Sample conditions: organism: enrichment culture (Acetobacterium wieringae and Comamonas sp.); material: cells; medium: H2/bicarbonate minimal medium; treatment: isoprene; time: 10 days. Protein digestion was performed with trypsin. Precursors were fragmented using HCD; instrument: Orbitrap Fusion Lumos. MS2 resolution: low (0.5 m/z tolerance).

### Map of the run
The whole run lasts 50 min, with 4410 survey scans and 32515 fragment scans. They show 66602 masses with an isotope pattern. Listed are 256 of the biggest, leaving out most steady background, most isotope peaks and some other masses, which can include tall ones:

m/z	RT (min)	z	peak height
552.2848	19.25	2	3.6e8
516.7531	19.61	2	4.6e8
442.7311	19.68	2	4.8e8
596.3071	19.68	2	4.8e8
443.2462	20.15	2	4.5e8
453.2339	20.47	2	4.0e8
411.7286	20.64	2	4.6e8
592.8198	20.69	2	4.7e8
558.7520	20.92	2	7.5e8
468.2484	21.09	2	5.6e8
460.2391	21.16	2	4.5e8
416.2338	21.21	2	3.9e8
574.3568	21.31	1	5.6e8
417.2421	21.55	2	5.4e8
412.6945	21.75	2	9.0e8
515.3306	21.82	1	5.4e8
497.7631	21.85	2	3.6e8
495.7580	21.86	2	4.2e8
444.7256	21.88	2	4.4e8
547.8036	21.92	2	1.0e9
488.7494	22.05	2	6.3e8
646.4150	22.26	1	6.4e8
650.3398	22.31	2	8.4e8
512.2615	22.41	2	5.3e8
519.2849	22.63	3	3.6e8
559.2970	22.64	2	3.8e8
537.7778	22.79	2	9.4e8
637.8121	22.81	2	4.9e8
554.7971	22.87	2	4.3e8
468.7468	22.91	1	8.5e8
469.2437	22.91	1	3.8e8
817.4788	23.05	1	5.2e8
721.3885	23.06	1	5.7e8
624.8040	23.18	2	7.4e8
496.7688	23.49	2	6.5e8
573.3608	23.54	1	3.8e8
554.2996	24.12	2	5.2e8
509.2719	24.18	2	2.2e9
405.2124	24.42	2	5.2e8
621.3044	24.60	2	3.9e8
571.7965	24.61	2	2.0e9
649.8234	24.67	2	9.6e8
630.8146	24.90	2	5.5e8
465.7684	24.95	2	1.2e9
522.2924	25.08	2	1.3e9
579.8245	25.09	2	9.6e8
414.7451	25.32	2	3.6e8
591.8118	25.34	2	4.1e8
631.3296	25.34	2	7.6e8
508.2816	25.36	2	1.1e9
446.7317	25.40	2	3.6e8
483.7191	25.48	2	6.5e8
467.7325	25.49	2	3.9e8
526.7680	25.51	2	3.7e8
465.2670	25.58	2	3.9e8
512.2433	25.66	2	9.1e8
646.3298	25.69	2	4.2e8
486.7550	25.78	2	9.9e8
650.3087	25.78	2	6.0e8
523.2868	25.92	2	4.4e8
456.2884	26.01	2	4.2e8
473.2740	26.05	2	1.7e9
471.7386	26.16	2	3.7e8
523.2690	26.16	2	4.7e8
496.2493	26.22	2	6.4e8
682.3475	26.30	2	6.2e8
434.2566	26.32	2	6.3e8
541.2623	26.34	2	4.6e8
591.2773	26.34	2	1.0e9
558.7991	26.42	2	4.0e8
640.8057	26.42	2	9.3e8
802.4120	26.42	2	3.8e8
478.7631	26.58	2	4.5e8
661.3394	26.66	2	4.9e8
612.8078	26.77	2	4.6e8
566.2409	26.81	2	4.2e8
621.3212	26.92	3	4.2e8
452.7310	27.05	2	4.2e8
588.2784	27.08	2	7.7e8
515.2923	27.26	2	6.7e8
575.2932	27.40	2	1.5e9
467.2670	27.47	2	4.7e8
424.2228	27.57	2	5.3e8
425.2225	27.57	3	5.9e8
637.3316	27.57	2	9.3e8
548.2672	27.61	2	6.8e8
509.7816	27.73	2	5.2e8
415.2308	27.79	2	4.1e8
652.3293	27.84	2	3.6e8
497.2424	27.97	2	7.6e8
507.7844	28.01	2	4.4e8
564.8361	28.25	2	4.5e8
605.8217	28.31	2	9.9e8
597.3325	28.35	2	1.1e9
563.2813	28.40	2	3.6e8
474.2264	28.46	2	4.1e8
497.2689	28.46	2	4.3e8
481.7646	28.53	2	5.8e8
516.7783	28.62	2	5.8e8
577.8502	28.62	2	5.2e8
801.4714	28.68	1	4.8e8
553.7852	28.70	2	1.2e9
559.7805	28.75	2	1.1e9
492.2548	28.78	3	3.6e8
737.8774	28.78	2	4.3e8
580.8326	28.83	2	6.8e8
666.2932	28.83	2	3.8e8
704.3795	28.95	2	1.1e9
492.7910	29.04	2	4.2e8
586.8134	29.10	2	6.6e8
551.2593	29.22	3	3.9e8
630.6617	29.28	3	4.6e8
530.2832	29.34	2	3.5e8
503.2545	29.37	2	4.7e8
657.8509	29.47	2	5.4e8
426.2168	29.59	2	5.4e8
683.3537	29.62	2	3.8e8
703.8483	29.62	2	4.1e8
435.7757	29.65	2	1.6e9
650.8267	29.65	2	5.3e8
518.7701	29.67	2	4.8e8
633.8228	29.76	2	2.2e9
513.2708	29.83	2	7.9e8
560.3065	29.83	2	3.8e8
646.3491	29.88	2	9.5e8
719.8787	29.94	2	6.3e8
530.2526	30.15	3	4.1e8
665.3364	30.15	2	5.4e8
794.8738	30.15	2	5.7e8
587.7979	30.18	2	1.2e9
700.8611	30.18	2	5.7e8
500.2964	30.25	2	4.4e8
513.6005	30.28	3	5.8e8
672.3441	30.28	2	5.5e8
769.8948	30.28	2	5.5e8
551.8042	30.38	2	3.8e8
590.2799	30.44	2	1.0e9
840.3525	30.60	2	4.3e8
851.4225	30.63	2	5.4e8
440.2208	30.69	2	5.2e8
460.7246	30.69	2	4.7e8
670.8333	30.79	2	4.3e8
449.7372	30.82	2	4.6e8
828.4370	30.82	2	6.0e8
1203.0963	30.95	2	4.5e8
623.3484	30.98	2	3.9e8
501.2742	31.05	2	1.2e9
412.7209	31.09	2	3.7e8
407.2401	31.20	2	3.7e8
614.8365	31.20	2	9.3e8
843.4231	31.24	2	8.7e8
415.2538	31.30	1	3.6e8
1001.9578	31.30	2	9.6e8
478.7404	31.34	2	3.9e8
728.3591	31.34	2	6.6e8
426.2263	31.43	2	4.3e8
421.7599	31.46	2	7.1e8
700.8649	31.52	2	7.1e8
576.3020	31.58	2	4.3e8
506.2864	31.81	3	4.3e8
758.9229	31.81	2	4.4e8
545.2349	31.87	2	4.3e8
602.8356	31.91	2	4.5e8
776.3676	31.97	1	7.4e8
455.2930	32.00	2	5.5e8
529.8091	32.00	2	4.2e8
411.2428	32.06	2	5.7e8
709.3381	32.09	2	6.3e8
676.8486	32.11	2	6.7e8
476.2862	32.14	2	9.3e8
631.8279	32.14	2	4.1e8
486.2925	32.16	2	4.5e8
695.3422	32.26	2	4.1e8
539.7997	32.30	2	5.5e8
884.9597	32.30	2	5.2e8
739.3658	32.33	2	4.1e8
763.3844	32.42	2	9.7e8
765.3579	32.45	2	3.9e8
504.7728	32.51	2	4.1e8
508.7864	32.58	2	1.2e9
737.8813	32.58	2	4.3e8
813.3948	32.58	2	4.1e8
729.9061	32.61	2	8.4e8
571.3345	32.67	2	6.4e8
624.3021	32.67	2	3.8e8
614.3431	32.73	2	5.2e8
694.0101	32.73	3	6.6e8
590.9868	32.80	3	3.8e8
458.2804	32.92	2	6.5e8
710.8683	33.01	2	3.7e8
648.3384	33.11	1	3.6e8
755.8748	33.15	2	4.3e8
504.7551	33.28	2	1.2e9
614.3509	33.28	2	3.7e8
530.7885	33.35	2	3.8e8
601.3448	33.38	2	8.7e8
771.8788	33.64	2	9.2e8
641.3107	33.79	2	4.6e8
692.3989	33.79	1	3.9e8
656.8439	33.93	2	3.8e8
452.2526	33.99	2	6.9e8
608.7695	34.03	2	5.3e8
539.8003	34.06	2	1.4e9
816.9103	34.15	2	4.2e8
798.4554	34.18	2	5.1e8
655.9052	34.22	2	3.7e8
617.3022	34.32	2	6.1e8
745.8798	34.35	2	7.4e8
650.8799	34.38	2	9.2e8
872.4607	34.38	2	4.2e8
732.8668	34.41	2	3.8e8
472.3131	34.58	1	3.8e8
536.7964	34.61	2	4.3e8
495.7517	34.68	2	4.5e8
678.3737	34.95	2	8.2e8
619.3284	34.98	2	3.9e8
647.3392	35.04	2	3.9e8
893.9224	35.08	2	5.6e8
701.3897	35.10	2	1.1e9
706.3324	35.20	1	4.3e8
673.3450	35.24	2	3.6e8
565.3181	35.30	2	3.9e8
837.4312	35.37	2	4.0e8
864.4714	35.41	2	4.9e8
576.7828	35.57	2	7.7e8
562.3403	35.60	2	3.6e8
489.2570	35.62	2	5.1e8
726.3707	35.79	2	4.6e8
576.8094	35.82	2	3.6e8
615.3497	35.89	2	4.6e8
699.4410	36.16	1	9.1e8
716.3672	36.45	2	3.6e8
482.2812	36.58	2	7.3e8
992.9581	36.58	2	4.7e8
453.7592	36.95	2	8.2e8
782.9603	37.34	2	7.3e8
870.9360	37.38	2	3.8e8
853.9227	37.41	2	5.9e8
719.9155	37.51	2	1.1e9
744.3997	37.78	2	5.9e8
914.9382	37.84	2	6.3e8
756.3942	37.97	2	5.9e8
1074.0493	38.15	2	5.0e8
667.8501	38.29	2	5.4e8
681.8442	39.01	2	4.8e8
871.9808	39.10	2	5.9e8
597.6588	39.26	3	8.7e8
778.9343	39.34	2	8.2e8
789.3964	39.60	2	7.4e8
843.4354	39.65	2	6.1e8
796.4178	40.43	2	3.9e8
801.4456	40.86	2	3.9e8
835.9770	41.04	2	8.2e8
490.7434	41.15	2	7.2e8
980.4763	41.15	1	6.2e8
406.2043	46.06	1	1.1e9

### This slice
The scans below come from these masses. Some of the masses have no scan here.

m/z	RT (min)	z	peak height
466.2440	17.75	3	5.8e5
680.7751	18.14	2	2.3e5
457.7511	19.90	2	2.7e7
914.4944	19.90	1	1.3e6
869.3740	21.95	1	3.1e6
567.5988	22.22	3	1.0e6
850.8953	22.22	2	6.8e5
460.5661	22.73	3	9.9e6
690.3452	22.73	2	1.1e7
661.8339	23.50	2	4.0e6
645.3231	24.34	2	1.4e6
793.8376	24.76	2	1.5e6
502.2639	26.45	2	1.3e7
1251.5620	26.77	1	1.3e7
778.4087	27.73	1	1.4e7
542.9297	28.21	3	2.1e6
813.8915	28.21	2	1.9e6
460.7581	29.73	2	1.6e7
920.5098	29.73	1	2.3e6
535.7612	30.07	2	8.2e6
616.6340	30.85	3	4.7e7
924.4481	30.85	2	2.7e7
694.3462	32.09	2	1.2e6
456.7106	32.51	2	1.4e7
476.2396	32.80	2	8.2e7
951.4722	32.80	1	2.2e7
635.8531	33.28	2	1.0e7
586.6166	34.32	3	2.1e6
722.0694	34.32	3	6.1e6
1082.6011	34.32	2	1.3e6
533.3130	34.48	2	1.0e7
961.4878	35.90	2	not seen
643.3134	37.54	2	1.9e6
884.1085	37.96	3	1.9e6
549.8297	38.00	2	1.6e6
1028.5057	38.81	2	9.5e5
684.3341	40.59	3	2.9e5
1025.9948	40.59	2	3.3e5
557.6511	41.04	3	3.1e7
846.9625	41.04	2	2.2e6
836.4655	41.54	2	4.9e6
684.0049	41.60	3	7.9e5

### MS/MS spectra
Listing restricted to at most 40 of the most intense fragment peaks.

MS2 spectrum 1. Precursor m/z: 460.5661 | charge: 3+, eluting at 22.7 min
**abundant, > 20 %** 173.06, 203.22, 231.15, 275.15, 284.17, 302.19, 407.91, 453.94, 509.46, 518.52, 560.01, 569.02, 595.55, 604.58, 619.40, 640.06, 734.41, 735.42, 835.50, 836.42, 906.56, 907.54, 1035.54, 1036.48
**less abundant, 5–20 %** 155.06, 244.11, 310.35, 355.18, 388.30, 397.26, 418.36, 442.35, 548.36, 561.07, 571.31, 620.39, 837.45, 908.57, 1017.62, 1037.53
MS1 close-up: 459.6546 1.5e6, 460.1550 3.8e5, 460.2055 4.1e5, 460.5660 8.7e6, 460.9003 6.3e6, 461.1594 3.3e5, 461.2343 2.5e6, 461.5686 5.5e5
What each peak is:
ion	m/z
y2 +KK	275.15
y3 +I	388.30
y4 +C(cam)	548.36
y5 +A	619.40
y5(2+)	310.35
y6 +D	734.41
y7 +T	835.50
y7(2+)	418.36
y8 +A	906.56
y8(2+)	453.94
y9 +E	1035.54
y9(2+)	518.52
y10(2+) +T	569.02
y11(2+) +A	604.58
y12(2+) +A	640.06
b2 +TA	173.06
b3 +A	244.11
y10-H2O(2+)	560.01
y11-H2O(2+)	595.55
b2-H2O	155.06
b9-H2O(2+)	407.91
y5 isotope	620.39
y6 isotope	735.42
y7 isotope	836.42
y8 isotope	907.54
y9 isotope	1036.48
Match: TAATEATDAC(cam)IKK
Match probability: 99%

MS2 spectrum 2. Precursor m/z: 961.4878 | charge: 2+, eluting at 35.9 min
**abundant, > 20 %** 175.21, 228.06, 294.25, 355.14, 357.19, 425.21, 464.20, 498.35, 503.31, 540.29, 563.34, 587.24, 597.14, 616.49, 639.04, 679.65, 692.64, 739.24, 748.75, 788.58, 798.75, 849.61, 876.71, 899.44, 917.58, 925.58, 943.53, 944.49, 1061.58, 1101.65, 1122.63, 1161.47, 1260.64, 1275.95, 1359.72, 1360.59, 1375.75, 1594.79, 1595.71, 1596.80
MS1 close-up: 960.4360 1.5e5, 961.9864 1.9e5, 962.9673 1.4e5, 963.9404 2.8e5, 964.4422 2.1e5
What each peak is:
ion	m/z
y12	1359.72
y14 +HV	1595.71
y16(2+) +GV	876.71
b3 +VAG	228.06
b5 +VH	464.20
b6 +V	563.34
y12 isotope	1360.59
y14 isotope	1596.80
Match: VAGVHVPDEMIAELQADK
Match probability: 45%

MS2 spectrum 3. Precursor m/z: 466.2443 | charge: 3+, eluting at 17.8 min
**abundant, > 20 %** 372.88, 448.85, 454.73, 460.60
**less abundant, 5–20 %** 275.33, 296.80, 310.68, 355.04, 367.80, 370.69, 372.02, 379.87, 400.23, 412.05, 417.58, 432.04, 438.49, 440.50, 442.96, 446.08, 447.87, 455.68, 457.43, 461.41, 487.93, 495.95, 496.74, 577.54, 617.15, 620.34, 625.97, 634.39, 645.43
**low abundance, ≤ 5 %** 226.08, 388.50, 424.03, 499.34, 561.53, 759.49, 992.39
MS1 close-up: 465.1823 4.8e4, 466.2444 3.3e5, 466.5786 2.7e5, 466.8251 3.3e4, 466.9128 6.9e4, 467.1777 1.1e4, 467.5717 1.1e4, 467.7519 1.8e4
What each peak is:
ion	m/z
y2 +KK	275.33
y3 +I	388.50
y5 +EQ	645.43
y6 +N	759.49
y7(2+) +H	448.85
y9(2+) +KE	577.54
y10(2+) +N	634.39
b10(2+)	625.97
y4-NH3	499.34
b2-H2O	226.08
b5-H2O	620.34
b5-H2O(2+)	310.68
b6-H2O(2+)	367.80
b8-NH3	992.39
b3 or y6-NH3(2+)	372.02
prec-H2O(3+)	460.60
Match: ENKEHNEQIKK
Match probability: 99%

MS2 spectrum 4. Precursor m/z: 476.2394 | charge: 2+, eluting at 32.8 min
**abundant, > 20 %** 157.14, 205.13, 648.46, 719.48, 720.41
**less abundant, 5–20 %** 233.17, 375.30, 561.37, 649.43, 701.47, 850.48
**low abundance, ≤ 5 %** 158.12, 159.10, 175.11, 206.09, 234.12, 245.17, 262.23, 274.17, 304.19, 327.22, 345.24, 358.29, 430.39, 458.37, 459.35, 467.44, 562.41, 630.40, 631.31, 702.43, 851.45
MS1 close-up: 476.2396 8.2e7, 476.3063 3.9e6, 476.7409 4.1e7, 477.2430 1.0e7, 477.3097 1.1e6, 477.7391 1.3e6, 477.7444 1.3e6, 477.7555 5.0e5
What each peak is:
ion	m/z
y1 +R	175.11
y2 +S	262.23
y3 +L	375.30
y4 +W	561.37
y5 +S	648.46
y6 +A	719.48
y7 +M	850.48
b2 +TM	233.17
b3 +A	304.19
y1-H2O	157.14
y5-H2O	630.40
y6-H2O	701.47
a2	205.13
y4 isotope	562.41
y5 isotope	649.43
y6 isotope	720.41
y7 isotope	851.45
Match: TMASWLSR
Match probability: 99%

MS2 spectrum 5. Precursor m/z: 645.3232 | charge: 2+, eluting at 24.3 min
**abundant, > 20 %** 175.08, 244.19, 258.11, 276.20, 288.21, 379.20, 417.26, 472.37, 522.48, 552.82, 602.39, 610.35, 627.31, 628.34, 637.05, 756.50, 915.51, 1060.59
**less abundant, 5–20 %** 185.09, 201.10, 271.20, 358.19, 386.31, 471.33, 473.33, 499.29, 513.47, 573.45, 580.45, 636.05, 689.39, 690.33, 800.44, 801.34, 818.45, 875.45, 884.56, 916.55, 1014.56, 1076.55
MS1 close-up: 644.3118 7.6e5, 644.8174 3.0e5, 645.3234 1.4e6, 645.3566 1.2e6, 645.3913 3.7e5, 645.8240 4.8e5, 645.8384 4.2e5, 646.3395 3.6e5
What each peak is:
ion	m/z
y2 +EK	276.20
y4 +PV	472.37
y5 +T	573.45
y8 +N(deam)NL	915.51
y9(2+) +K	522.48
b7	818.45
b9 +PV	1014.56
y2-H2O	258.11
y9-H2O(2+)	513.47
b3-NH3	358.19
a6	689.39
y7 or b7-H2O	800.44
y4 isotope	473.33
y8 isotope	916.55
Match: MDKN(deam)NLTPVEK
Match probability: 70%
Alternatives: MDKNN(deam)LTPVEK, probability 25%

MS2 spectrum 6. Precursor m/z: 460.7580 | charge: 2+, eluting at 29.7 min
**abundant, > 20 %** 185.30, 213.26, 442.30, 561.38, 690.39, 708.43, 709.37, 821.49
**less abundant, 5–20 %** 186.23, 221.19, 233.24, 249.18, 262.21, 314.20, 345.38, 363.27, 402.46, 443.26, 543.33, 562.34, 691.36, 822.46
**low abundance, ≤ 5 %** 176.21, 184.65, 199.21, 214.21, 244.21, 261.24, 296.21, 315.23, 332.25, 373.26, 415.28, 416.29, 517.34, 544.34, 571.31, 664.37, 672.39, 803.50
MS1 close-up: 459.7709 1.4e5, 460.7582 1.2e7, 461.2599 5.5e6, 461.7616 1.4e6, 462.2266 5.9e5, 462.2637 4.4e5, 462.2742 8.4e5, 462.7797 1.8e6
What each peak is:
ion	m/z
y2 +DK	262.21
y3 +T	363.27
y5 +TP	561.38
y6 +F	708.43
y7 +L	821.49
b2 +VL	213.26
y2-H2O	244.21
y4-H2O	442.30
y5-H2O	543.33
y6-H2O	690.39
y7-H2O	803.50
a2	185.30
a3	332.25
y5 isotope	562.34
y6 isotope	709.37
y7 isotope	822.46
Match: VLFTPTDK
Match probability: 95%

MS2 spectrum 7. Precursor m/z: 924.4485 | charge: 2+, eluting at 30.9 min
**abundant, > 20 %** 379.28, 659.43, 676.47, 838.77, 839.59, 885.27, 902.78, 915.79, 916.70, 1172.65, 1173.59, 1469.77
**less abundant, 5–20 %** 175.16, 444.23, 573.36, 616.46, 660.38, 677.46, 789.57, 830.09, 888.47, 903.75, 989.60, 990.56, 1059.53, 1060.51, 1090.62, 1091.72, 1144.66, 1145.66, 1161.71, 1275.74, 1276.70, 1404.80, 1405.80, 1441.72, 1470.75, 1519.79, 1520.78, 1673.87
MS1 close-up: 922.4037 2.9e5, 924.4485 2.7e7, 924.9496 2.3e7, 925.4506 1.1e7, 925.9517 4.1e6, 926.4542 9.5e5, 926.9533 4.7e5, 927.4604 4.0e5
What each peak is:
ion	m/z
y1 +R	175.16
y3 +GF	379.28
y6 +PAE	676.47
y7 +I	789.57
y8 +V	888.47
y9 +T	989.60
y10 +T	1090.62
y11 +A	1161.71
y12 +N	1275.74
y13 +E	1404.80
y14 +D	1519.79
y15(2+) +R	838.77
b4	444.23
b5 +E	573.36
b10	1059.53
b11 +I	1172.65
b14 +PAE	1469.77
b16 +GF	1673.87
a14	1441.72
y6-NH3 or a6	659.43
y11-NH3 or a11	1144.66
prec-H2O(2+)	915.79
y6 isotope	677.46
y9 isotope	990.56
b10 isotope	1060.51
y10 isotope	1091.72
b11 isotope	1173.59
y12 isotope	1276.70
y13 isotope	1405.80
b14 isotope	1470.75
y14 isotope	1520.78
Match: GDRDENATTVIPAEGFR
Match probability: 99%

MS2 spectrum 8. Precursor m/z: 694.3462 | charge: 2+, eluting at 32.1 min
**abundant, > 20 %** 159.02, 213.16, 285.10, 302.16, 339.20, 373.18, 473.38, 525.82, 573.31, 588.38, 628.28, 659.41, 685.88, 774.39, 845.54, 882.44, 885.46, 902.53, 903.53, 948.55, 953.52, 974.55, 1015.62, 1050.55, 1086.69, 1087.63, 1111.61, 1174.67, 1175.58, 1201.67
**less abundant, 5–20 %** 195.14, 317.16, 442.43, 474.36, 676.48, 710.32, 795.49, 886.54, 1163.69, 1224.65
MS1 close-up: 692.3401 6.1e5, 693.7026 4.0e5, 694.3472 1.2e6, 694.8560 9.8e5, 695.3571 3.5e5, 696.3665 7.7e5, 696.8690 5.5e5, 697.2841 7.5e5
What each peak is:
ion	m/z
y3 +AVK	317.16
y5 +GV	473.38
y6 +N(deam)	588.38
y7 +A	659.41
y8 +D	774.39
y9 +Q	902.53
y10 +L	1015.62
y11 +A	1086.69
y12 +D	1201.67
b2 +WD	302.16
b3 +A	373.18
y9-NH3	885.46
b2-NH3	285.10
b12-NH3	1224.65
y9-NH3 isotope	886.54
y9 isotope	903.53
y11 isotope	1087.63
Match: WDALQDAN(deam)GVAVK
Match probability: 95%

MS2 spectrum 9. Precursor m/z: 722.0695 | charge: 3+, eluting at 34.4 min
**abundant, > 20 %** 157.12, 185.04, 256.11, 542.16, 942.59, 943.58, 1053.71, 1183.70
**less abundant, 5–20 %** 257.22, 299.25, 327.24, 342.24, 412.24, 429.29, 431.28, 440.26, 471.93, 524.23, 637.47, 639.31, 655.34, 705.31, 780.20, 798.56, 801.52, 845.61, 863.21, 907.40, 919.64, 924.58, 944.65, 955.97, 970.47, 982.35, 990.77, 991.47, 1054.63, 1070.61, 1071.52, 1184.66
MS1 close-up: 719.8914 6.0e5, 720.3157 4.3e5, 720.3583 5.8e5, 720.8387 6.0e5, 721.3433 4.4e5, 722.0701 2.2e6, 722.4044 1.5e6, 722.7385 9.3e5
What each peak is:
ion	m/z
y4	431.28
y8	845.61
y9 +P	942.59
y9(2+)	471.93
y10 +Q	1070.61
y11 +L	1183.70
y16(2+)	863.21
y17(2+) +L	919.64
y19(2+) +AA	990.77
b2 +AI	185.04
b3 +A	256.11
b4 +A	327.24
b5 +L	440.26
y9-H2O	924.58
a2	157.12
a4	299.25
y9 isotope	943.58
y10 isotope	1071.52
y11 isotope	1184.66
Match: AIAALAENNLLQPGEEVGVKK
Match probability: 90%

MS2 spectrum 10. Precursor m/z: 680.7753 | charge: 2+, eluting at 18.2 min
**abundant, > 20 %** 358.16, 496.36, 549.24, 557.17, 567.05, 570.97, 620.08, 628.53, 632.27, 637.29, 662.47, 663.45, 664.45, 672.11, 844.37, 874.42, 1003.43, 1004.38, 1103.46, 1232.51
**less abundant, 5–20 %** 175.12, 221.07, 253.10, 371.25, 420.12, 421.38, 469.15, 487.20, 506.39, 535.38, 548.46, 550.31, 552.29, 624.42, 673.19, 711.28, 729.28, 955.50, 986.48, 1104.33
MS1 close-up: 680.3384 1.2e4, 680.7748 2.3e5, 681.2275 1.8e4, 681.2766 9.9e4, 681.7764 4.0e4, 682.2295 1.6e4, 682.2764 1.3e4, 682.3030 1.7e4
What each peak is:
ion	m/z
y2 +DS	221.07
y3 +H	358.16
y4 +E	487.20
y6 +QN	729.28
y7 +D	844.37
y9 +MQ	1103.46
y9(2+)	552.29
y10 +E	1232.51
b5	632.27
b7 +QN	874.42
b8 +E	1003.43
b9(2+) +H	570.97
b10(2+) +D	628.53
y4-H2O	469.15
y6-H2O	711.28
b3-H2O	371.25
b8-NH3	986.48
prec-H2O(2+)	672.11
b8 isotope	1004.38
y9 isotope	1104.33
Match: KEMQDQNEHDS
Match probability: 99%

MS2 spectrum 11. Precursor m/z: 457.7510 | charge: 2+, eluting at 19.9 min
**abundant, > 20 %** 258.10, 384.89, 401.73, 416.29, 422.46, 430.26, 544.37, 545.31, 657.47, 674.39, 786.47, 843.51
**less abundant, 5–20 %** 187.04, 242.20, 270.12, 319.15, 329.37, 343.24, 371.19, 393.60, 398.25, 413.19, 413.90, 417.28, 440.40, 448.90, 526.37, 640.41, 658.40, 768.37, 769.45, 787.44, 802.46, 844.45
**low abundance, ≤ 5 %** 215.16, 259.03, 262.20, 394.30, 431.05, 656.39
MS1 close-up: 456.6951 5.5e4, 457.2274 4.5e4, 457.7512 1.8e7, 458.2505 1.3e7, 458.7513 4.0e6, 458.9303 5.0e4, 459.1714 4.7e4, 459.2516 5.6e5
What each peak is:
ion	m/z
y2 +DK	262.20
y3 +G	319.15
y4 +P	416.29
y5 +K	544.37
y6 +I	657.47
y6(2+)	329.37
y7 +E	786.47
y8 +G	843.51
y8(2+)	422.46
b3 +AGE	258.10
b4 +I	371.19
b8	768.37
y4-H2O	398.25
y5-H2O	526.37
y6-NH3	640.41
a4	343.24
b8(2+) or y7-H2O(2+)	384.89
prec-H2O(2+)	448.90
y4 isotope	417.28
y6 isotope	658.40
y7 isotope	787.44
y8 isotope	844.45
Match: AGEIKPGDK
Match probability: 99%

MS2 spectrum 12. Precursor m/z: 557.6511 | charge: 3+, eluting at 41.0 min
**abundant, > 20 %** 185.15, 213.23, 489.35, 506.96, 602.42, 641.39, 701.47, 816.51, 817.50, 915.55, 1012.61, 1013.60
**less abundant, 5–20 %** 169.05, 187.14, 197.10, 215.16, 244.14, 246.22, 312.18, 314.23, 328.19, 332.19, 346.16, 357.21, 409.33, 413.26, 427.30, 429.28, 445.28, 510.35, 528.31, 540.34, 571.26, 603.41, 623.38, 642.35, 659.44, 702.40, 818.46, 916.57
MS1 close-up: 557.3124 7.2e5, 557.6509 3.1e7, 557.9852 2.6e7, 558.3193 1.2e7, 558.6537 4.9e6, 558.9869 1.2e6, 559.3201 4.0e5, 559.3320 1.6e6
What each peak is:
ion	m/z
y2 +VK	246.22
y4 +NE	489.35
y5 +I	602.42
y6 +V	701.47
y7 +D	816.51
y8 +V	915.55
y9 +P	1012.61
y9(2+)	506.96
b2 +VL	213.23
b4 +LT	427.30
b6 +MT	659.44
b5-H2O	540.34
b6-H2O	641.39
a2	185.15
y5 isotope	603.41
b6-H2O isotope	642.35
y6 isotope	702.40
y7 isotope	817.50
y8 isotope	916.57
y9 isotope	1013.60
Match: VLLTMTPVDVINEVK
Match probability: 99%

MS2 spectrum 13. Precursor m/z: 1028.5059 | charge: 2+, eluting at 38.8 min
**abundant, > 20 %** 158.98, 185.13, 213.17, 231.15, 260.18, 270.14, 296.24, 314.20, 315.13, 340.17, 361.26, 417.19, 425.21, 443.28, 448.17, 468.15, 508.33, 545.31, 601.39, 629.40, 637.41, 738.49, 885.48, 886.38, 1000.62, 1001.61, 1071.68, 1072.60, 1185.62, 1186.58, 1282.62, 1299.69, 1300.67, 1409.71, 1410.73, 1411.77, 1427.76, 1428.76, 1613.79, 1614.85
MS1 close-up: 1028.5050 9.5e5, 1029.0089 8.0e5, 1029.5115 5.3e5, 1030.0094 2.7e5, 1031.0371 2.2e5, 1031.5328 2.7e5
What each peak is:
ion	m/z
y2 +LK	260.18
y3 +T	361.26
y4 +F	508.33
y5 +E	637.41
y6 +T	738.49
y7 +F	885.48
y8 +D	1000.62
y9 +A	1071.68
y10 +N	1185.62
y11 +N	1299.69
y12 +Q	1427.76
y13 +W	1613.79
b2 +LV	213.17
b3 +T	314.20
b4 +E	443.28
b5 +W	629.40
y11-NH3	1282.62
y12-H2O	1409.71
b3-H2O	296.24
b4-H2O	425.21
a2	185.13
a5	601.39
W immonium	158.98
y7 isotope	886.38
y8 isotope	1001.61
y9 isotope	1072.60
y10 isotope	1186.58
y11 isotope	1300.67
y12 isotope	1428.76
y13 isotope	1614.85
Match: LVTEWQNNADFTEFTLK
Match probability: 99%

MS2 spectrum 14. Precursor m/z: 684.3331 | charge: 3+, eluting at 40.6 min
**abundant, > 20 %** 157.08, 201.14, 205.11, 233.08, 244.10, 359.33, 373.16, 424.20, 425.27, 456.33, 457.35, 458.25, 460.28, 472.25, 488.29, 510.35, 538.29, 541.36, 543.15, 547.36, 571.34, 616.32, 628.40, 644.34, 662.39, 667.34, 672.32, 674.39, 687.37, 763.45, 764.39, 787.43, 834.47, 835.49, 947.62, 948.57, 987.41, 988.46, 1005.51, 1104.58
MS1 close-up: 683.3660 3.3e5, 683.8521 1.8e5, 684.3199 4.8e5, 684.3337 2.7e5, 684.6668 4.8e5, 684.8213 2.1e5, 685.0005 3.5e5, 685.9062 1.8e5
What each peak is:
ion	m/z
y3 +LVK	359.33
y5 +GM	547.36
y6 +N(deam)	662.39
y7 +T	763.45
y8 +A	834.47
y9 +L	947.62
b2 +TM	233.08
b6	674.39
b9 +MAE	1005.51
b10 +V	1104.58
y4-H2O	472.25
y6-H2O	644.34
b9-H2O	987.41
a2	205.11
y7 isotope	764.39
y8 isotope	835.49
y9 isotope	948.57
Match: TMTPDQMAEVLATN(deam)GMLVK
Match probability: 98%

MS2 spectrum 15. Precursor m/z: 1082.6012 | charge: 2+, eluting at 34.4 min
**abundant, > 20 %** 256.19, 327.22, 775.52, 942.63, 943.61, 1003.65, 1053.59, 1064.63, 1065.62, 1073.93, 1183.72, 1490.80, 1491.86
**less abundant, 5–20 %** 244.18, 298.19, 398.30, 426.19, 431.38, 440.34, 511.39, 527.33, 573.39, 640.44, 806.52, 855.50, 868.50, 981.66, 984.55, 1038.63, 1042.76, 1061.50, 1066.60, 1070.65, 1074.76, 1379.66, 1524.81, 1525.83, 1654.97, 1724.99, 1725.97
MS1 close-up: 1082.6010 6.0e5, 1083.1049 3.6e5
Same neutral mass as scan 9, at another charge and at about the same time. The peaks in common include that scan's b3, b4, b5, y4, y9, y10 and y11.
What each peak is:
ion	m/z
y4	431.38
y9	942.63
y10 +Q	1070.65
y11 +L	1183.72
y14 +NNL	1524.81
y16 +AE	1724.99
b3 +AIA	256.19
b4 +A	327.22
b5 +L	440.34
b6 +A	511.39
b7 +E	640.44
b9 +NN	868.50
b10 +L	981.66
y10-NH3	1053.59
prec-H2O(2+)	1073.93
y9 isotope	943.61
y14 isotope	1525.83
y16 isotope	1725.97
Match: AIAALAENNLLQPGEEVGVKK
Match probability: 99%

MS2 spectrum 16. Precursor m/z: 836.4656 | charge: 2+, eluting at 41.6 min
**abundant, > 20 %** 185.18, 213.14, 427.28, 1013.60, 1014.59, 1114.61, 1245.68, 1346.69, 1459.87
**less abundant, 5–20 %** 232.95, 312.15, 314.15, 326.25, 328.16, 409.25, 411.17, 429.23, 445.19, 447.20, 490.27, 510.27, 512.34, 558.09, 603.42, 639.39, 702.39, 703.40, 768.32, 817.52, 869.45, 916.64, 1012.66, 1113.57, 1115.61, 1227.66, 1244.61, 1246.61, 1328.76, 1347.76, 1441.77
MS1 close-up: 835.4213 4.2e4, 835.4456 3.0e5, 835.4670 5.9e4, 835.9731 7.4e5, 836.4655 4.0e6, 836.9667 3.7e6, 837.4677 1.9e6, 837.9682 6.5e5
What each peak is:
ion	m/z
y4	490.27
y5 +I	603.42
y6 +V	702.39
y7 +D	817.52
y8 +V	916.64
y9 +P	1013.60
y10 +T	1114.61
y10(2+)	558.09
y11 +M	1245.68
y12 +T	1346.69
y13 +L	1459.87
b2 +VL	213.14
b3 +L	326.25
b4 +T	427.28
y11-H2O	1227.66
y12-H2O	1328.76
y13-H2O	1441.77
b4-H2O	409.25
a2	185.18
y9 isotope	1014.59
y10 isotope	1115.61
y11 isotope	1246.61
y12 isotope	1347.76
Match: VLLTMTPVDVIN(deam)EVK
Match probability: 90%

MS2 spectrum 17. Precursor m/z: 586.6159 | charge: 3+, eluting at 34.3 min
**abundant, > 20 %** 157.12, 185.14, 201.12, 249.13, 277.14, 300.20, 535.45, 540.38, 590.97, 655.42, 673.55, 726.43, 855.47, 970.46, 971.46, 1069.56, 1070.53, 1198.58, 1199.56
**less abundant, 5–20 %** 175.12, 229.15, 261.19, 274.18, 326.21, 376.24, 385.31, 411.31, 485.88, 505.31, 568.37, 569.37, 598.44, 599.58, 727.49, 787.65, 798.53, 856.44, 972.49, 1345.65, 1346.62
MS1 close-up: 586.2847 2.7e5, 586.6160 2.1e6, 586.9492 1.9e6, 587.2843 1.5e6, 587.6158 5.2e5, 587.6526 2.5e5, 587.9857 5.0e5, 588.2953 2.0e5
What each peak is:
ion	m/z
y1 +R	175.12
y2 +V	274.18
y3 +H	411.31
y4 +E	540.38
y5 +D	655.42
y6 +A	726.43
y7 +E	855.47
y8 +D	970.46
y8(2+)	485.88
y9 +V	1069.56
y9(2+)	535.45
y10 +E	1198.58
y11 +F	1345.65
y11(2+)	673.55
y13(2+) +DI	787.65
b2 +LA	185.14
b3 +D	300.20
y10-H2O(2+)	590.97
a4	385.31
a2 or y1-H2O	157.12
y6 isotope	727.49
y7 isotope	856.44
y8 isotope	971.46
y9 isotope	1070.53
y10 isotope	1199.56
y11 isotope	1346.62
Match: LADIFEVDEADEHVR
Match probability: 99%

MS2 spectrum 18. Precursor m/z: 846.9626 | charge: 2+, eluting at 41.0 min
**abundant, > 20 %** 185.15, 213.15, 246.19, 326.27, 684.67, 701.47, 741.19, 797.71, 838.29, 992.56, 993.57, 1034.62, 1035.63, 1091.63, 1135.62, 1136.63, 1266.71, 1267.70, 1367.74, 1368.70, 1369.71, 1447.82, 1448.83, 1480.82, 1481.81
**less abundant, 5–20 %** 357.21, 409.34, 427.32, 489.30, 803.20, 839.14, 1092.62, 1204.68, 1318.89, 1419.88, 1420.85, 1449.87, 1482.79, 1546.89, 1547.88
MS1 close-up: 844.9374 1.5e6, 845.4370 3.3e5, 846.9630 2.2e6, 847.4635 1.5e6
Relative to scan 12, the neutral mass is about 21.98 Da heavier. Shared peaks include scan 12's b2, b4, y2, y4 and y6. Moved by the same mass: scan 12's y9 to 1034.62.
What each peak is:
ion	m/z
y2 +VK	246.19
y4 +NE	489.30
y6 +VI	701.47
y9 +PVD(na)	1034.62
y10 +T	1135.62
y11 +M	1266.71
y12 +T	1367.74
y12(2+)	684.67
y13 +L	1480.82
y13(2+)	741.19
y14(2+) +L	797.71
b2 +VL	213.15
b3 +L	326.27
b4 +T	427.32
b9	992.56
b10 +V	1091.63
b11 +I	1204.68
b12 +N	1318.89
b13 +E	1447.82
b14 +V	1546.89
y3-H2O	357.21
b4-H2O	409.34
a2	185.15
a13	1419.88
prec-H2O(2+)	838.29
b9 isotope	993.57
y9 isotope	1035.63
b10 isotope	1092.62
y10 isotope	1136.63
y11 isotope	1267.70
y12 isotope	1368.70
b13 isotope	1448.83
y13 isotope	1481.81
b14 isotope	1547.88
Match: VLLTMTPVDVINEVK + a sodium ion in place of a proton (+21.982 Da) (site open)
Match probability: 90%

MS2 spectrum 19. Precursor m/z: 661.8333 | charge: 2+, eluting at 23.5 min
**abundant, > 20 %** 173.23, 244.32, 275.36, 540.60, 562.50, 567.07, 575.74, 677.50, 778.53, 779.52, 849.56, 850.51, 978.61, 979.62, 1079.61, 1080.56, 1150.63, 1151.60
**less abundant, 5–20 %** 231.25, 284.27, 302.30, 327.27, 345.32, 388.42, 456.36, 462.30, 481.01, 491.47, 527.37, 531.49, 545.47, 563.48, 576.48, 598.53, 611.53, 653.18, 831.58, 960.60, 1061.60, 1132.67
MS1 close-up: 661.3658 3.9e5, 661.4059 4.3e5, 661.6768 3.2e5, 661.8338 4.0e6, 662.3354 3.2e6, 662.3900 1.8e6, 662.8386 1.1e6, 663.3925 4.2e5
Compared with scan 1, the neutral mass is about 57.02 Da lighter. The peaks in common include that scan's b2, b3, y2 and y3. Shifted by that mass: that scan's y4 to 491.47, y5 to 562.50, y6 to 677.50, y7 to 778.53, y8 to 849.56.
What each peak is:
ion	m/z
y2 +KK	275.36
y3 +I	388.42
y4 +C	491.47
y5 +A	562.50
y6 +D	677.50
y7 +T	778.53
y8 +A	849.56
y9 +E	978.61
y10 +T	1079.61
y10(2+)	540.60
y11 +A	1150.63
y12(2+) +A	611.53
b2 +TA	173.23
b3 +A	244.32
b4 +T	345.32
y8-H2O	831.58
y9-H2O	960.60
y9-H2O(2+)	481.01
y10-H2O	1061.60
y10-H2O(2+)	531.49
y11-H2O	1132.67
y11-H2O(2+)	567.07
b4-H2O	327.27
b5-H2O	456.36
b6-H2O	527.37
b6 or y5-NH3	545.47
prec-H2O(2+)	653.18
y5 isotope	563.48
y7 isotope	779.52
y8 isotope	850.51
y9 isotope	979.62
y10 isotope	1080.56
y11 isotope	1151.60
Match: TAATEATDACIKK
Match probability: 99%

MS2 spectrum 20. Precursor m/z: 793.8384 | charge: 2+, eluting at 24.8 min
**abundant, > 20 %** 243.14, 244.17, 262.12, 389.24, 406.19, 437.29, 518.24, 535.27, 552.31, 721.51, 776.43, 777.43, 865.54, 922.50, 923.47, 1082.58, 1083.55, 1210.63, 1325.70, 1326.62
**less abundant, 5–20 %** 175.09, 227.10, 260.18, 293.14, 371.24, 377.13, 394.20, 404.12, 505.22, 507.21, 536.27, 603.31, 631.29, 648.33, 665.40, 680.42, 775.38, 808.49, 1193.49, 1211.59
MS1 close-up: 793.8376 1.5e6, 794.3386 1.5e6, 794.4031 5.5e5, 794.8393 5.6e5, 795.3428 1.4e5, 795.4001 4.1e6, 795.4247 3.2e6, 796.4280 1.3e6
What each peak is:
ion	m/z
y1 +R	175.09
y3 +YV	437.29
y6 +GQV	721.51
y7 +S	808.49
y8 +G	865.54
y9 +G	922.50
y10 +C(cam)	1082.58
y11 +Q	1210.63
y12 +D	1325.70
b2 +TC(cam)	262.12
b3 +D	377.13
b4 +Q	505.22
b5 +C(cam)	665.40
b2-H2O	244.17
b5-NH3	648.33
y9 isotope	923.47
y10 isotope	1083.55
y11 isotope	1211.59
y12 isotope	1326.62
Match: TC(cam)DQC(cam)GGSGQVYVR
Match probability: 99%

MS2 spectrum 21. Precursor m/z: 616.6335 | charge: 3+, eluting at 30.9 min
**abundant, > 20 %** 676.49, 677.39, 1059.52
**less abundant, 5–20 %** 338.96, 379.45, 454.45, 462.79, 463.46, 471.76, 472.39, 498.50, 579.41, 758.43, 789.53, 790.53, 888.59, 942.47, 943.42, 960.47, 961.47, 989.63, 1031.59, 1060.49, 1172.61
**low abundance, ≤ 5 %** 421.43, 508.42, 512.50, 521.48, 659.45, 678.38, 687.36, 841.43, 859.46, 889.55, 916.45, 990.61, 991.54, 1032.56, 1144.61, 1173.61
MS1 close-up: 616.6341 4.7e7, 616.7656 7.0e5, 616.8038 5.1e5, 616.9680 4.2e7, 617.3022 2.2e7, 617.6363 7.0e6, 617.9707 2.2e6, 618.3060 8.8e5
The same neutral mass as scan 7, in a different charge state and at about the same time. Shared peaks include that scan's b10, b11, y3, y6, y7, y8 and y9.
What each peak is:
ion	m/z
y3 +GFR	379.45
y4 +E	508.42
y5 +A	579.41
y6 +P	676.49
y6(2+)	338.96
y7 +I	789.53
y8 +V	888.59
y9 +T	989.63
b6	687.36
b7 +A	758.43
b8 +T	859.46
b9 +T	960.47
b10 +V	1059.52
b11 +I	1172.61
b8-H2O	841.43
b8-H2O(2+)	421.43
b9-H2O	942.47
b9-H2O(2+)	471.76
b10-H2O(2+)	521.48
a10	1031.59
y6 isotope	677.39
y7 isotope	790.53
y8 isotope	889.55
b9-H2O isotope	943.42
b9 isotope	961.47
y9 isotope	990.61
b10 isotope	1060.49
b11 isotope	1173.61
Match: GDRDENATTVIPAEGFR
Match probability: 99%

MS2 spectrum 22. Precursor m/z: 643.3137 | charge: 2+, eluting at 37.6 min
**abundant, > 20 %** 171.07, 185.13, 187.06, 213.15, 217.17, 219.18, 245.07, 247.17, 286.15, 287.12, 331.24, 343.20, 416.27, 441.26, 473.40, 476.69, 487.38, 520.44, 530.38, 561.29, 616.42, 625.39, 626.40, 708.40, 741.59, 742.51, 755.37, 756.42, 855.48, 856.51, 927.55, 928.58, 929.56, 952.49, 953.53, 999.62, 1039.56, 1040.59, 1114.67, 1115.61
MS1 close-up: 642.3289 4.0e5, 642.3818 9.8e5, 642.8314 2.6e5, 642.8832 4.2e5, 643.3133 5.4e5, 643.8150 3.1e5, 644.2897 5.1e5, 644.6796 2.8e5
What each peak is:
ion	m/z
y3 +GVR	331.24
y5 +DD	561.29
y6 +F	708.40
y7 +F	855.48
y8 +P	952.49
y8(2+)	476.69
y9 +S	1039.56
y9(2+)	520.44
b2 +FV	247.17
a2	219.18
y7 isotope	856.51
y8 isotope	953.53
y9 isotope	1040.59
Match: FVSPFFDDGVR
Match probability: 99%

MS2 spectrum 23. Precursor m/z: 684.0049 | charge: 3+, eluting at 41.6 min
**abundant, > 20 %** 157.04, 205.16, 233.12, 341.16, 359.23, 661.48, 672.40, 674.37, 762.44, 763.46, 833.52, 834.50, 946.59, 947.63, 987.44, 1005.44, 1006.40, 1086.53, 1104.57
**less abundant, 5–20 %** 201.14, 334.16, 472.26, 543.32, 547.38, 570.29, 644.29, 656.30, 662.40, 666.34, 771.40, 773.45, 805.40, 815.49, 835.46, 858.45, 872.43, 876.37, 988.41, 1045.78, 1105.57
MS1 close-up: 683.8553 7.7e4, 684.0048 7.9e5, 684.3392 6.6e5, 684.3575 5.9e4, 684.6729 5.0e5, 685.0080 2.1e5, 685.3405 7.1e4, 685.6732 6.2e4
Compared with scan 14, the neutral mass is about 0.98 Da lighter. Shared peaks include that scan's b2, b6, b9, b10, y3 and y5.
What each peak is:
ion	m/z
y3 +LVK	359.23
y5 +GM	547.38
y6 +N	661.48
y7 +T	762.44
y8 +A	833.52
y9 +L	946.59
y10 +V	1045.78
b2 +TM	233.12
b3 +T	334.16
b6 +PDQ	674.37
b7 +M	805.40
b8 +A	876.37
b9 +E	1005.44
b10 +V	1104.57
y4-H2O	472.26
y8-H2O	815.49
b6-H2O	656.30
b9-H2O	987.44
b10-H2O	1086.53
a2	205.16
y6 isotope	662.40
y7 isotope	763.46
y8 isotope	834.50
y9 isotope	947.63
b9-H2O isotope	988.41
b9 isotope	1006.40
b10 isotope	1105.57
Match: TMTPDQMAEVLATNGMLVK
Match probability: 99%

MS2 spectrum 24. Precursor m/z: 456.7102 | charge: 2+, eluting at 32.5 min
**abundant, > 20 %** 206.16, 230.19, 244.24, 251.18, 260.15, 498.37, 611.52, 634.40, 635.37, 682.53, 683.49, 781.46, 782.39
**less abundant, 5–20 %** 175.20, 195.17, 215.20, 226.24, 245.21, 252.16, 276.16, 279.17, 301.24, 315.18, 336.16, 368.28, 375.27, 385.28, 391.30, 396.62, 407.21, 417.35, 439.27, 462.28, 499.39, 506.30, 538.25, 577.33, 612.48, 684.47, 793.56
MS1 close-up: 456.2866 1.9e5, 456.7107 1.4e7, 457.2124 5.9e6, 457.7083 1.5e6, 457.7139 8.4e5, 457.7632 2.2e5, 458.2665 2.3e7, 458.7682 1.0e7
What each peak is:
ion	m/z
y2 +PK	244.24
y3 +M	375.27
y4 +M	506.30
y5 +A	577.33
y6 +G	634.40
y7 +F	781.46
y7(2+)	391.30
b2 +MF	279.17
b3 +G	336.16
b4 +A	407.21
b5 +M	538.25
y2-H2O	226.24
a2	251.18
y6 isotope	635.37
y7 isotope	782.39
Match: MFGAMMPK
Match probability: 99%

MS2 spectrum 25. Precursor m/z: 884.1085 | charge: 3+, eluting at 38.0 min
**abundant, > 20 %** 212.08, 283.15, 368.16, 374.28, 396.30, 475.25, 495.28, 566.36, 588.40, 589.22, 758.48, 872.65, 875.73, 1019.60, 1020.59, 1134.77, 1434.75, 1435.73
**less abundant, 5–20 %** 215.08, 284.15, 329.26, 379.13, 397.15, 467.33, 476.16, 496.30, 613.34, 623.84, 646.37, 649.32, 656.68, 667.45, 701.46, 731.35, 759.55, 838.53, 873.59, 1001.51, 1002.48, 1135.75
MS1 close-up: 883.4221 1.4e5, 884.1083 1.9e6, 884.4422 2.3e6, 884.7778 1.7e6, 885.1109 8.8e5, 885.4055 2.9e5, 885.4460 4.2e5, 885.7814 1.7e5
What each peak is:
ion	m/z
y3 +NIK	374.28
y4 +T	475.25
y5 +L	588.40
y6 +I	701.46
y7 +G	758.48
y8 +N	872.65
y9 +F	1019.60
y10 +D	1134.77
y13 +GDQ	1434.75
b2 +PN	212.08
b3 +A	283.15
b4 +I	396.30
b5 +V	495.28
b6 +A	566.36
b7 +T	667.45
b9 +GN	838.53
b10 +Y	1001.51
b4-NH3	379.13
b7-H2O	649.32
a5	467.33
b4 isotope	397.15
y4 isotope	476.16
y5 isotope	589.22
y7 isotope	759.55
y8 isotope	873.59
y10 isotope	1135.75
y13 isotope	1435.73
Match: PNAIVATGNYNTGDQDFNGILTNIK
Match probability: 99%

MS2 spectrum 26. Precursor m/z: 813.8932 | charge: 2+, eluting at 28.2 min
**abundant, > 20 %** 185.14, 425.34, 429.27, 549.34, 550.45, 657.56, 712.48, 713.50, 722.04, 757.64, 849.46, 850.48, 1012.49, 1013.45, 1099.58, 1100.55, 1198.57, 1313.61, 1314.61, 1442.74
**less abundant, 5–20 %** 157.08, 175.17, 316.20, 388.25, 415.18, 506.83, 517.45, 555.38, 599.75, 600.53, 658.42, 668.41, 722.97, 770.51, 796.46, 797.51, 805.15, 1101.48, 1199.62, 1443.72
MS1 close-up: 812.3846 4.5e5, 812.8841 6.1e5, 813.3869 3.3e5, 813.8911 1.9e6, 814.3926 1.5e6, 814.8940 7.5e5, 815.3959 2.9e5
What each peak is:
ion	m/z
y1 +R	175.17
y5	549.34
y6 +Y	712.48
y7 +H	849.46
y7(2+)	425.34
y8 +Y	1012.49
y8(2+)	506.83
y9 +S	1099.58
y10 +V	1198.57
y10(2+)	599.75
y11 +D	1313.61
y11(2+)	657.56
y12 +E	1442.74
y12(2+)	722.04
y13(2+) +A	757.64
b2 +IA	185.14
b4 +ED	429.27
a2 or y1-H2O	157.08
prec-H2O(2+)	805.15
y6 isotope	713.50
y7 isotope	850.48
y9 isotope	1100.55
y10 isotope	1199.62
y12 isotope	1443.72
Match: IAEDVSYHYSSSLR
Match probability: 99%

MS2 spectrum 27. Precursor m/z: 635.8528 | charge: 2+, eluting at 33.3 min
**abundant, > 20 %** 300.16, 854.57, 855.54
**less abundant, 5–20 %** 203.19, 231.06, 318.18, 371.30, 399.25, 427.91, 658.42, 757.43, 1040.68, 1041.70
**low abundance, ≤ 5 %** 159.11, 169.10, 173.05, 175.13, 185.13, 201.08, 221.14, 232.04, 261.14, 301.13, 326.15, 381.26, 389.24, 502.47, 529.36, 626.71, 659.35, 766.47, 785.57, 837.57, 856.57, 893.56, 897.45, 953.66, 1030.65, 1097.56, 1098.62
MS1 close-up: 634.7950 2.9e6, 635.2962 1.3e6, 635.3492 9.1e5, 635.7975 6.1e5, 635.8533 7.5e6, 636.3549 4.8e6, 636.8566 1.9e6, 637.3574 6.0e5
What each peak is:
ion	m/z
y1 +R	175.13
y4 +IQI	529.36
y5 +E	658.42
y6 +V	757.43
y7 +P	854.57
y7(2+)	427.91
y8 +V	953.66
y9 +S	1040.68
b2 +TE	231.06
b3 +S	318.18
b3-H2O	300.16
a2	203.19
a4	389.24
y9 isotope	1041.70
Match: TESVPVEIQIR
Match probability: 99%

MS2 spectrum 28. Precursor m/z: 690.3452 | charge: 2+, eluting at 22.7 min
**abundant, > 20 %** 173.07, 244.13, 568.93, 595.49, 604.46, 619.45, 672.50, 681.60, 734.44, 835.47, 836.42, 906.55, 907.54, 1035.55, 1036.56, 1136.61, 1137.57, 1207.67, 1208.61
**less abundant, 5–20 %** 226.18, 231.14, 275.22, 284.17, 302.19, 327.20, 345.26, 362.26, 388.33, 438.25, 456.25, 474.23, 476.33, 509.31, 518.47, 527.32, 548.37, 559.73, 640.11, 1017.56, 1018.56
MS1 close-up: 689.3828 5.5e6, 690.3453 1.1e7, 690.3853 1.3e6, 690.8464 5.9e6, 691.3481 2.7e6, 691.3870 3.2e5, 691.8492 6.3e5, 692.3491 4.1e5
Same neutral mass as scan 1, in a different charge state and at about the same time. Recurring here: that scan's y6, y7, y8, y9, y9(2+), y10(2+), y11(2+) and y12(2+).
What each peak is:
ion	m/z
y2 +KK	275.22
y3 +I	388.33
y4 +C(cam)	548.37
y5 +A	619.45
y6 +D	734.44
y7 +T	835.47
y8 +A	906.55
y9 +E	1035.55
y9(2+)	518.47
y10 +T	1136.61
y10(2+)	568.93
y11 +A	1207.67
y11(2+)	604.46
y12(2+) +A	640.11
b2 +TA	173.07
b3 +A	244.13
b4 +T	345.26
b5 +E	474.23
y9-H2O	1017.56
y9-H2O(2+)	509.31
y11-H2O(2+)	595.49
b3-H2O	226.18
b4-H2O	327.20
b5-H2O	456.25
b6-H2O	527.32
prec-H2O(2+)	681.60
y7 isotope	836.42
y8 isotope	907.54
y9 isotope	1036.56
y10 isotope	1137.57
y11 isotope	1208.61
Match: TAATEATDAC(cam)IKK
Match probability: 99%

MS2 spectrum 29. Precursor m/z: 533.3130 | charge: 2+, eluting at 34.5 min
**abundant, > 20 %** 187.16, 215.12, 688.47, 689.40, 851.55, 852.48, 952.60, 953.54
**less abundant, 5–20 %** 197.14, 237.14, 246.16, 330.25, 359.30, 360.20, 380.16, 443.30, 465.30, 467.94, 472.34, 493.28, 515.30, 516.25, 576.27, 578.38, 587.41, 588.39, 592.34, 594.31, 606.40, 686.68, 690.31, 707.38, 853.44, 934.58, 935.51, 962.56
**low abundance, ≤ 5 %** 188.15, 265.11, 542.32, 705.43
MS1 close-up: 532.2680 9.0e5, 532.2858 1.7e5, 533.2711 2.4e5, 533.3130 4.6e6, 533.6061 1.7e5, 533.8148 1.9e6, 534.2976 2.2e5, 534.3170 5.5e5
What each peak is:
ion	m/z
y2 +VK	246.16
y3 +L	359.30
y4 +I	472.34
y4(2+)	237.14
y5 +D	587.41
y6 +T	688.47
y7 +Y	851.55
y8 +T	952.60
b2 +IT	215.12
b5 +YTD	594.31
b6 +I	707.38
y8-H2O	934.58
y8-H2O(2+)	467.94
b2-H2O	197.14
b5-H2O	576.27
a2	187.16
y5 isotope	588.39
y7 isotope	852.48
y8 isotope	953.54
Match: ITYTDILVK
Match probability: 99%

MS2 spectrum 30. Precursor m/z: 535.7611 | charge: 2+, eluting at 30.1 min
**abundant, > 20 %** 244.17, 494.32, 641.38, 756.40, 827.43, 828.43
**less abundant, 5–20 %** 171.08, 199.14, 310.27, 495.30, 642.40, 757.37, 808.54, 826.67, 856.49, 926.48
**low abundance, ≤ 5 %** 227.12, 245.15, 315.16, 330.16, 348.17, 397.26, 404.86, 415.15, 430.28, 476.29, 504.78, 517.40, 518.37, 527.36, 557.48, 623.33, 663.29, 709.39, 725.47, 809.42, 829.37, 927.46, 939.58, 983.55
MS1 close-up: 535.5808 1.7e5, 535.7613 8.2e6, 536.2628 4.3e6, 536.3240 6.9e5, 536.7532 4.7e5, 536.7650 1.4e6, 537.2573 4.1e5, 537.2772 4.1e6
What each peak is:
ion	m/z
y2 +YK	310.27
y3 +S	397.26
y4 +P	494.32
y5 +F	641.38
y6 +D	756.40
y7 +A	827.43
y8 +V	926.48
y9 +G	983.55
b3 +SGV	244.17
b4 +A	315.16
b5 +D	430.28
y4-H2O	476.29
y5-H2O	623.33
b3-NH3	227.12
y4 isotope	495.30
y5 isotope	642.40
y6 isotope	757.37
y7 isotope	828.43
y8 isotope	927.46
Match: SGVADFPSYK
Match probability: 99%

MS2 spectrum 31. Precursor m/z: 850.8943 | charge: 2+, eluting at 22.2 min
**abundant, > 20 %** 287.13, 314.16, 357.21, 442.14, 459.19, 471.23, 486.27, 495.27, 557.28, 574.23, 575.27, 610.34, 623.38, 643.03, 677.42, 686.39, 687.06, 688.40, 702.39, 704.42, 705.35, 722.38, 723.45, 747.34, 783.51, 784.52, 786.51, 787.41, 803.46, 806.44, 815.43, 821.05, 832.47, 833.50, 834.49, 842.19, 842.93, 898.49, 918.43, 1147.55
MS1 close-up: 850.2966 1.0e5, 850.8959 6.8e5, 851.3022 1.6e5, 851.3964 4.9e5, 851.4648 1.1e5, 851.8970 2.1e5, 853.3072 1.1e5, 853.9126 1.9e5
What each peak is:
ion	m/z
y7	783.51
y8 +D	898.49
y12(2+)	686.39
b6	688.40
b7 +D	803.46
b8 +D	918.43
b11 +TGA	1147.55
y2-NH3	287.13
y11(2+) or b12(2+)	643.03
prec-H2O(2+)	842.19
y7 isotope	784.52
Match: LSESRDDDTGAHIER
Match probability: 90%

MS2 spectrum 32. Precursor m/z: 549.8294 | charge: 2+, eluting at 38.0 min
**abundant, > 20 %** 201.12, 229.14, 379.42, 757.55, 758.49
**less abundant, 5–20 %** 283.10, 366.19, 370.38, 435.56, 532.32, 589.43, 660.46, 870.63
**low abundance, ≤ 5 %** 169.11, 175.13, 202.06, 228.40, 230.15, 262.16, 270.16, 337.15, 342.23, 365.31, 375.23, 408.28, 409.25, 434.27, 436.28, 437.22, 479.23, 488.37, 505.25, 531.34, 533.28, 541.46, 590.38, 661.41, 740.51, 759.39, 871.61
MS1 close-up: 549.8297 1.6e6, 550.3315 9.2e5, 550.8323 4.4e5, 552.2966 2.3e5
What each peak is:
ion	m/z
y1 +R	175.13
y2 +S	262.16
y3 +I	375.23
y4 +L	488.37
y5 +T	589.43
y6 +A	660.46
y7 +P	757.55
y7(2+)	379.42
y8 +L	870.63
b2 +DL	229.14
b3 +L	342.23
y7-NH3	740.51
y7-H2O(2+)	370.38
a2	201.12
y5 isotope	590.38
y6 isotope	661.41
y7 isotope	758.49
y8 isotope	871.61
Match: DLLPATLISR
Match probability: 99%

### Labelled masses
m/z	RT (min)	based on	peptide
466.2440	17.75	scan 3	ENKEHNEQIKK
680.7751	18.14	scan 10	KEMQDQNEHDS
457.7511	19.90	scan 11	AGEIKPGDK
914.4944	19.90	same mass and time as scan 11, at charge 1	AGEIKPGDK
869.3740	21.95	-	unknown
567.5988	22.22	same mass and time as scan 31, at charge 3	LSESRDDDTGAHIER
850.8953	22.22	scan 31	LSESRDDDTGAHIER
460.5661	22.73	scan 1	TAATEATDAC(cam)IKK
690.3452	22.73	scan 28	TAATEATDAC(cam)IKK
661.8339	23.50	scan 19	TAATEATDACIKK
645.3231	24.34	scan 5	MDKN(deam)NLTPVEK (site uncertain)
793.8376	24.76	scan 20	TC(cam)DQC(cam)GGSGQVYVR
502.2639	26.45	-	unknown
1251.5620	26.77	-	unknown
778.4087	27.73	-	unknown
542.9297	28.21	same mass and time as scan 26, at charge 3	IAEDVSYHYSSSLR
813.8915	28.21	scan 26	IAEDVSYHYSSSLR
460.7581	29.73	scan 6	VLFTPTDK
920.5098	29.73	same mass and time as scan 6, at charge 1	VLFTPTDK
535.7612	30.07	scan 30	SGVADFPSYK
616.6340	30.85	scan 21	GDRDENATTVIPAEGFR
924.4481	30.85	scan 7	GDRDENATTVIPAEGFR
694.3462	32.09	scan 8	WDALQDAN(deam)GVAVK
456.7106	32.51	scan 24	MFGAMMPK
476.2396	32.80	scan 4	TMASWLSR
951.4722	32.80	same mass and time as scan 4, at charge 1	TMASWLSR
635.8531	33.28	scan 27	TESVPVEIQIR
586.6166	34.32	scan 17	LADIFEVDEADEHVR
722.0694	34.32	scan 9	AIAALAENNLLQPGEEVGVKK
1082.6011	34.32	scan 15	AIAALAENNLLQPGEEVGVKK
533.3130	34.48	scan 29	ITYTDILVK
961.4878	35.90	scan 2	VAGVHVPDEMIAELQADK (only a guess)
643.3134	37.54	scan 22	FVSPFFDDGVR
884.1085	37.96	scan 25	PNAIVATGNYNTGDQDFNGILTNIK
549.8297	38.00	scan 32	DLLPATLISR
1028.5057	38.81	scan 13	LVTEWQNNADFTEFTLK
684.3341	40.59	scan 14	TMTPDQMAEVLATN(deam)GMLVK
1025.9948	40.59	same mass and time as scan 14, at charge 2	TMTPDQMAEVLATN(deam)GMLVK
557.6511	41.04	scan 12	VLLTMTPVDVINEVK
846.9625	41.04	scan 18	VLLTMTPVDVINEVK, carrying a sodium ion in place of a proton (+21.982 Da) at an undetermined site
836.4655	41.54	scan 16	VLLTMTPVDVIN(deam)EVK
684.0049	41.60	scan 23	TMTPDQMAEVLATNGMLVK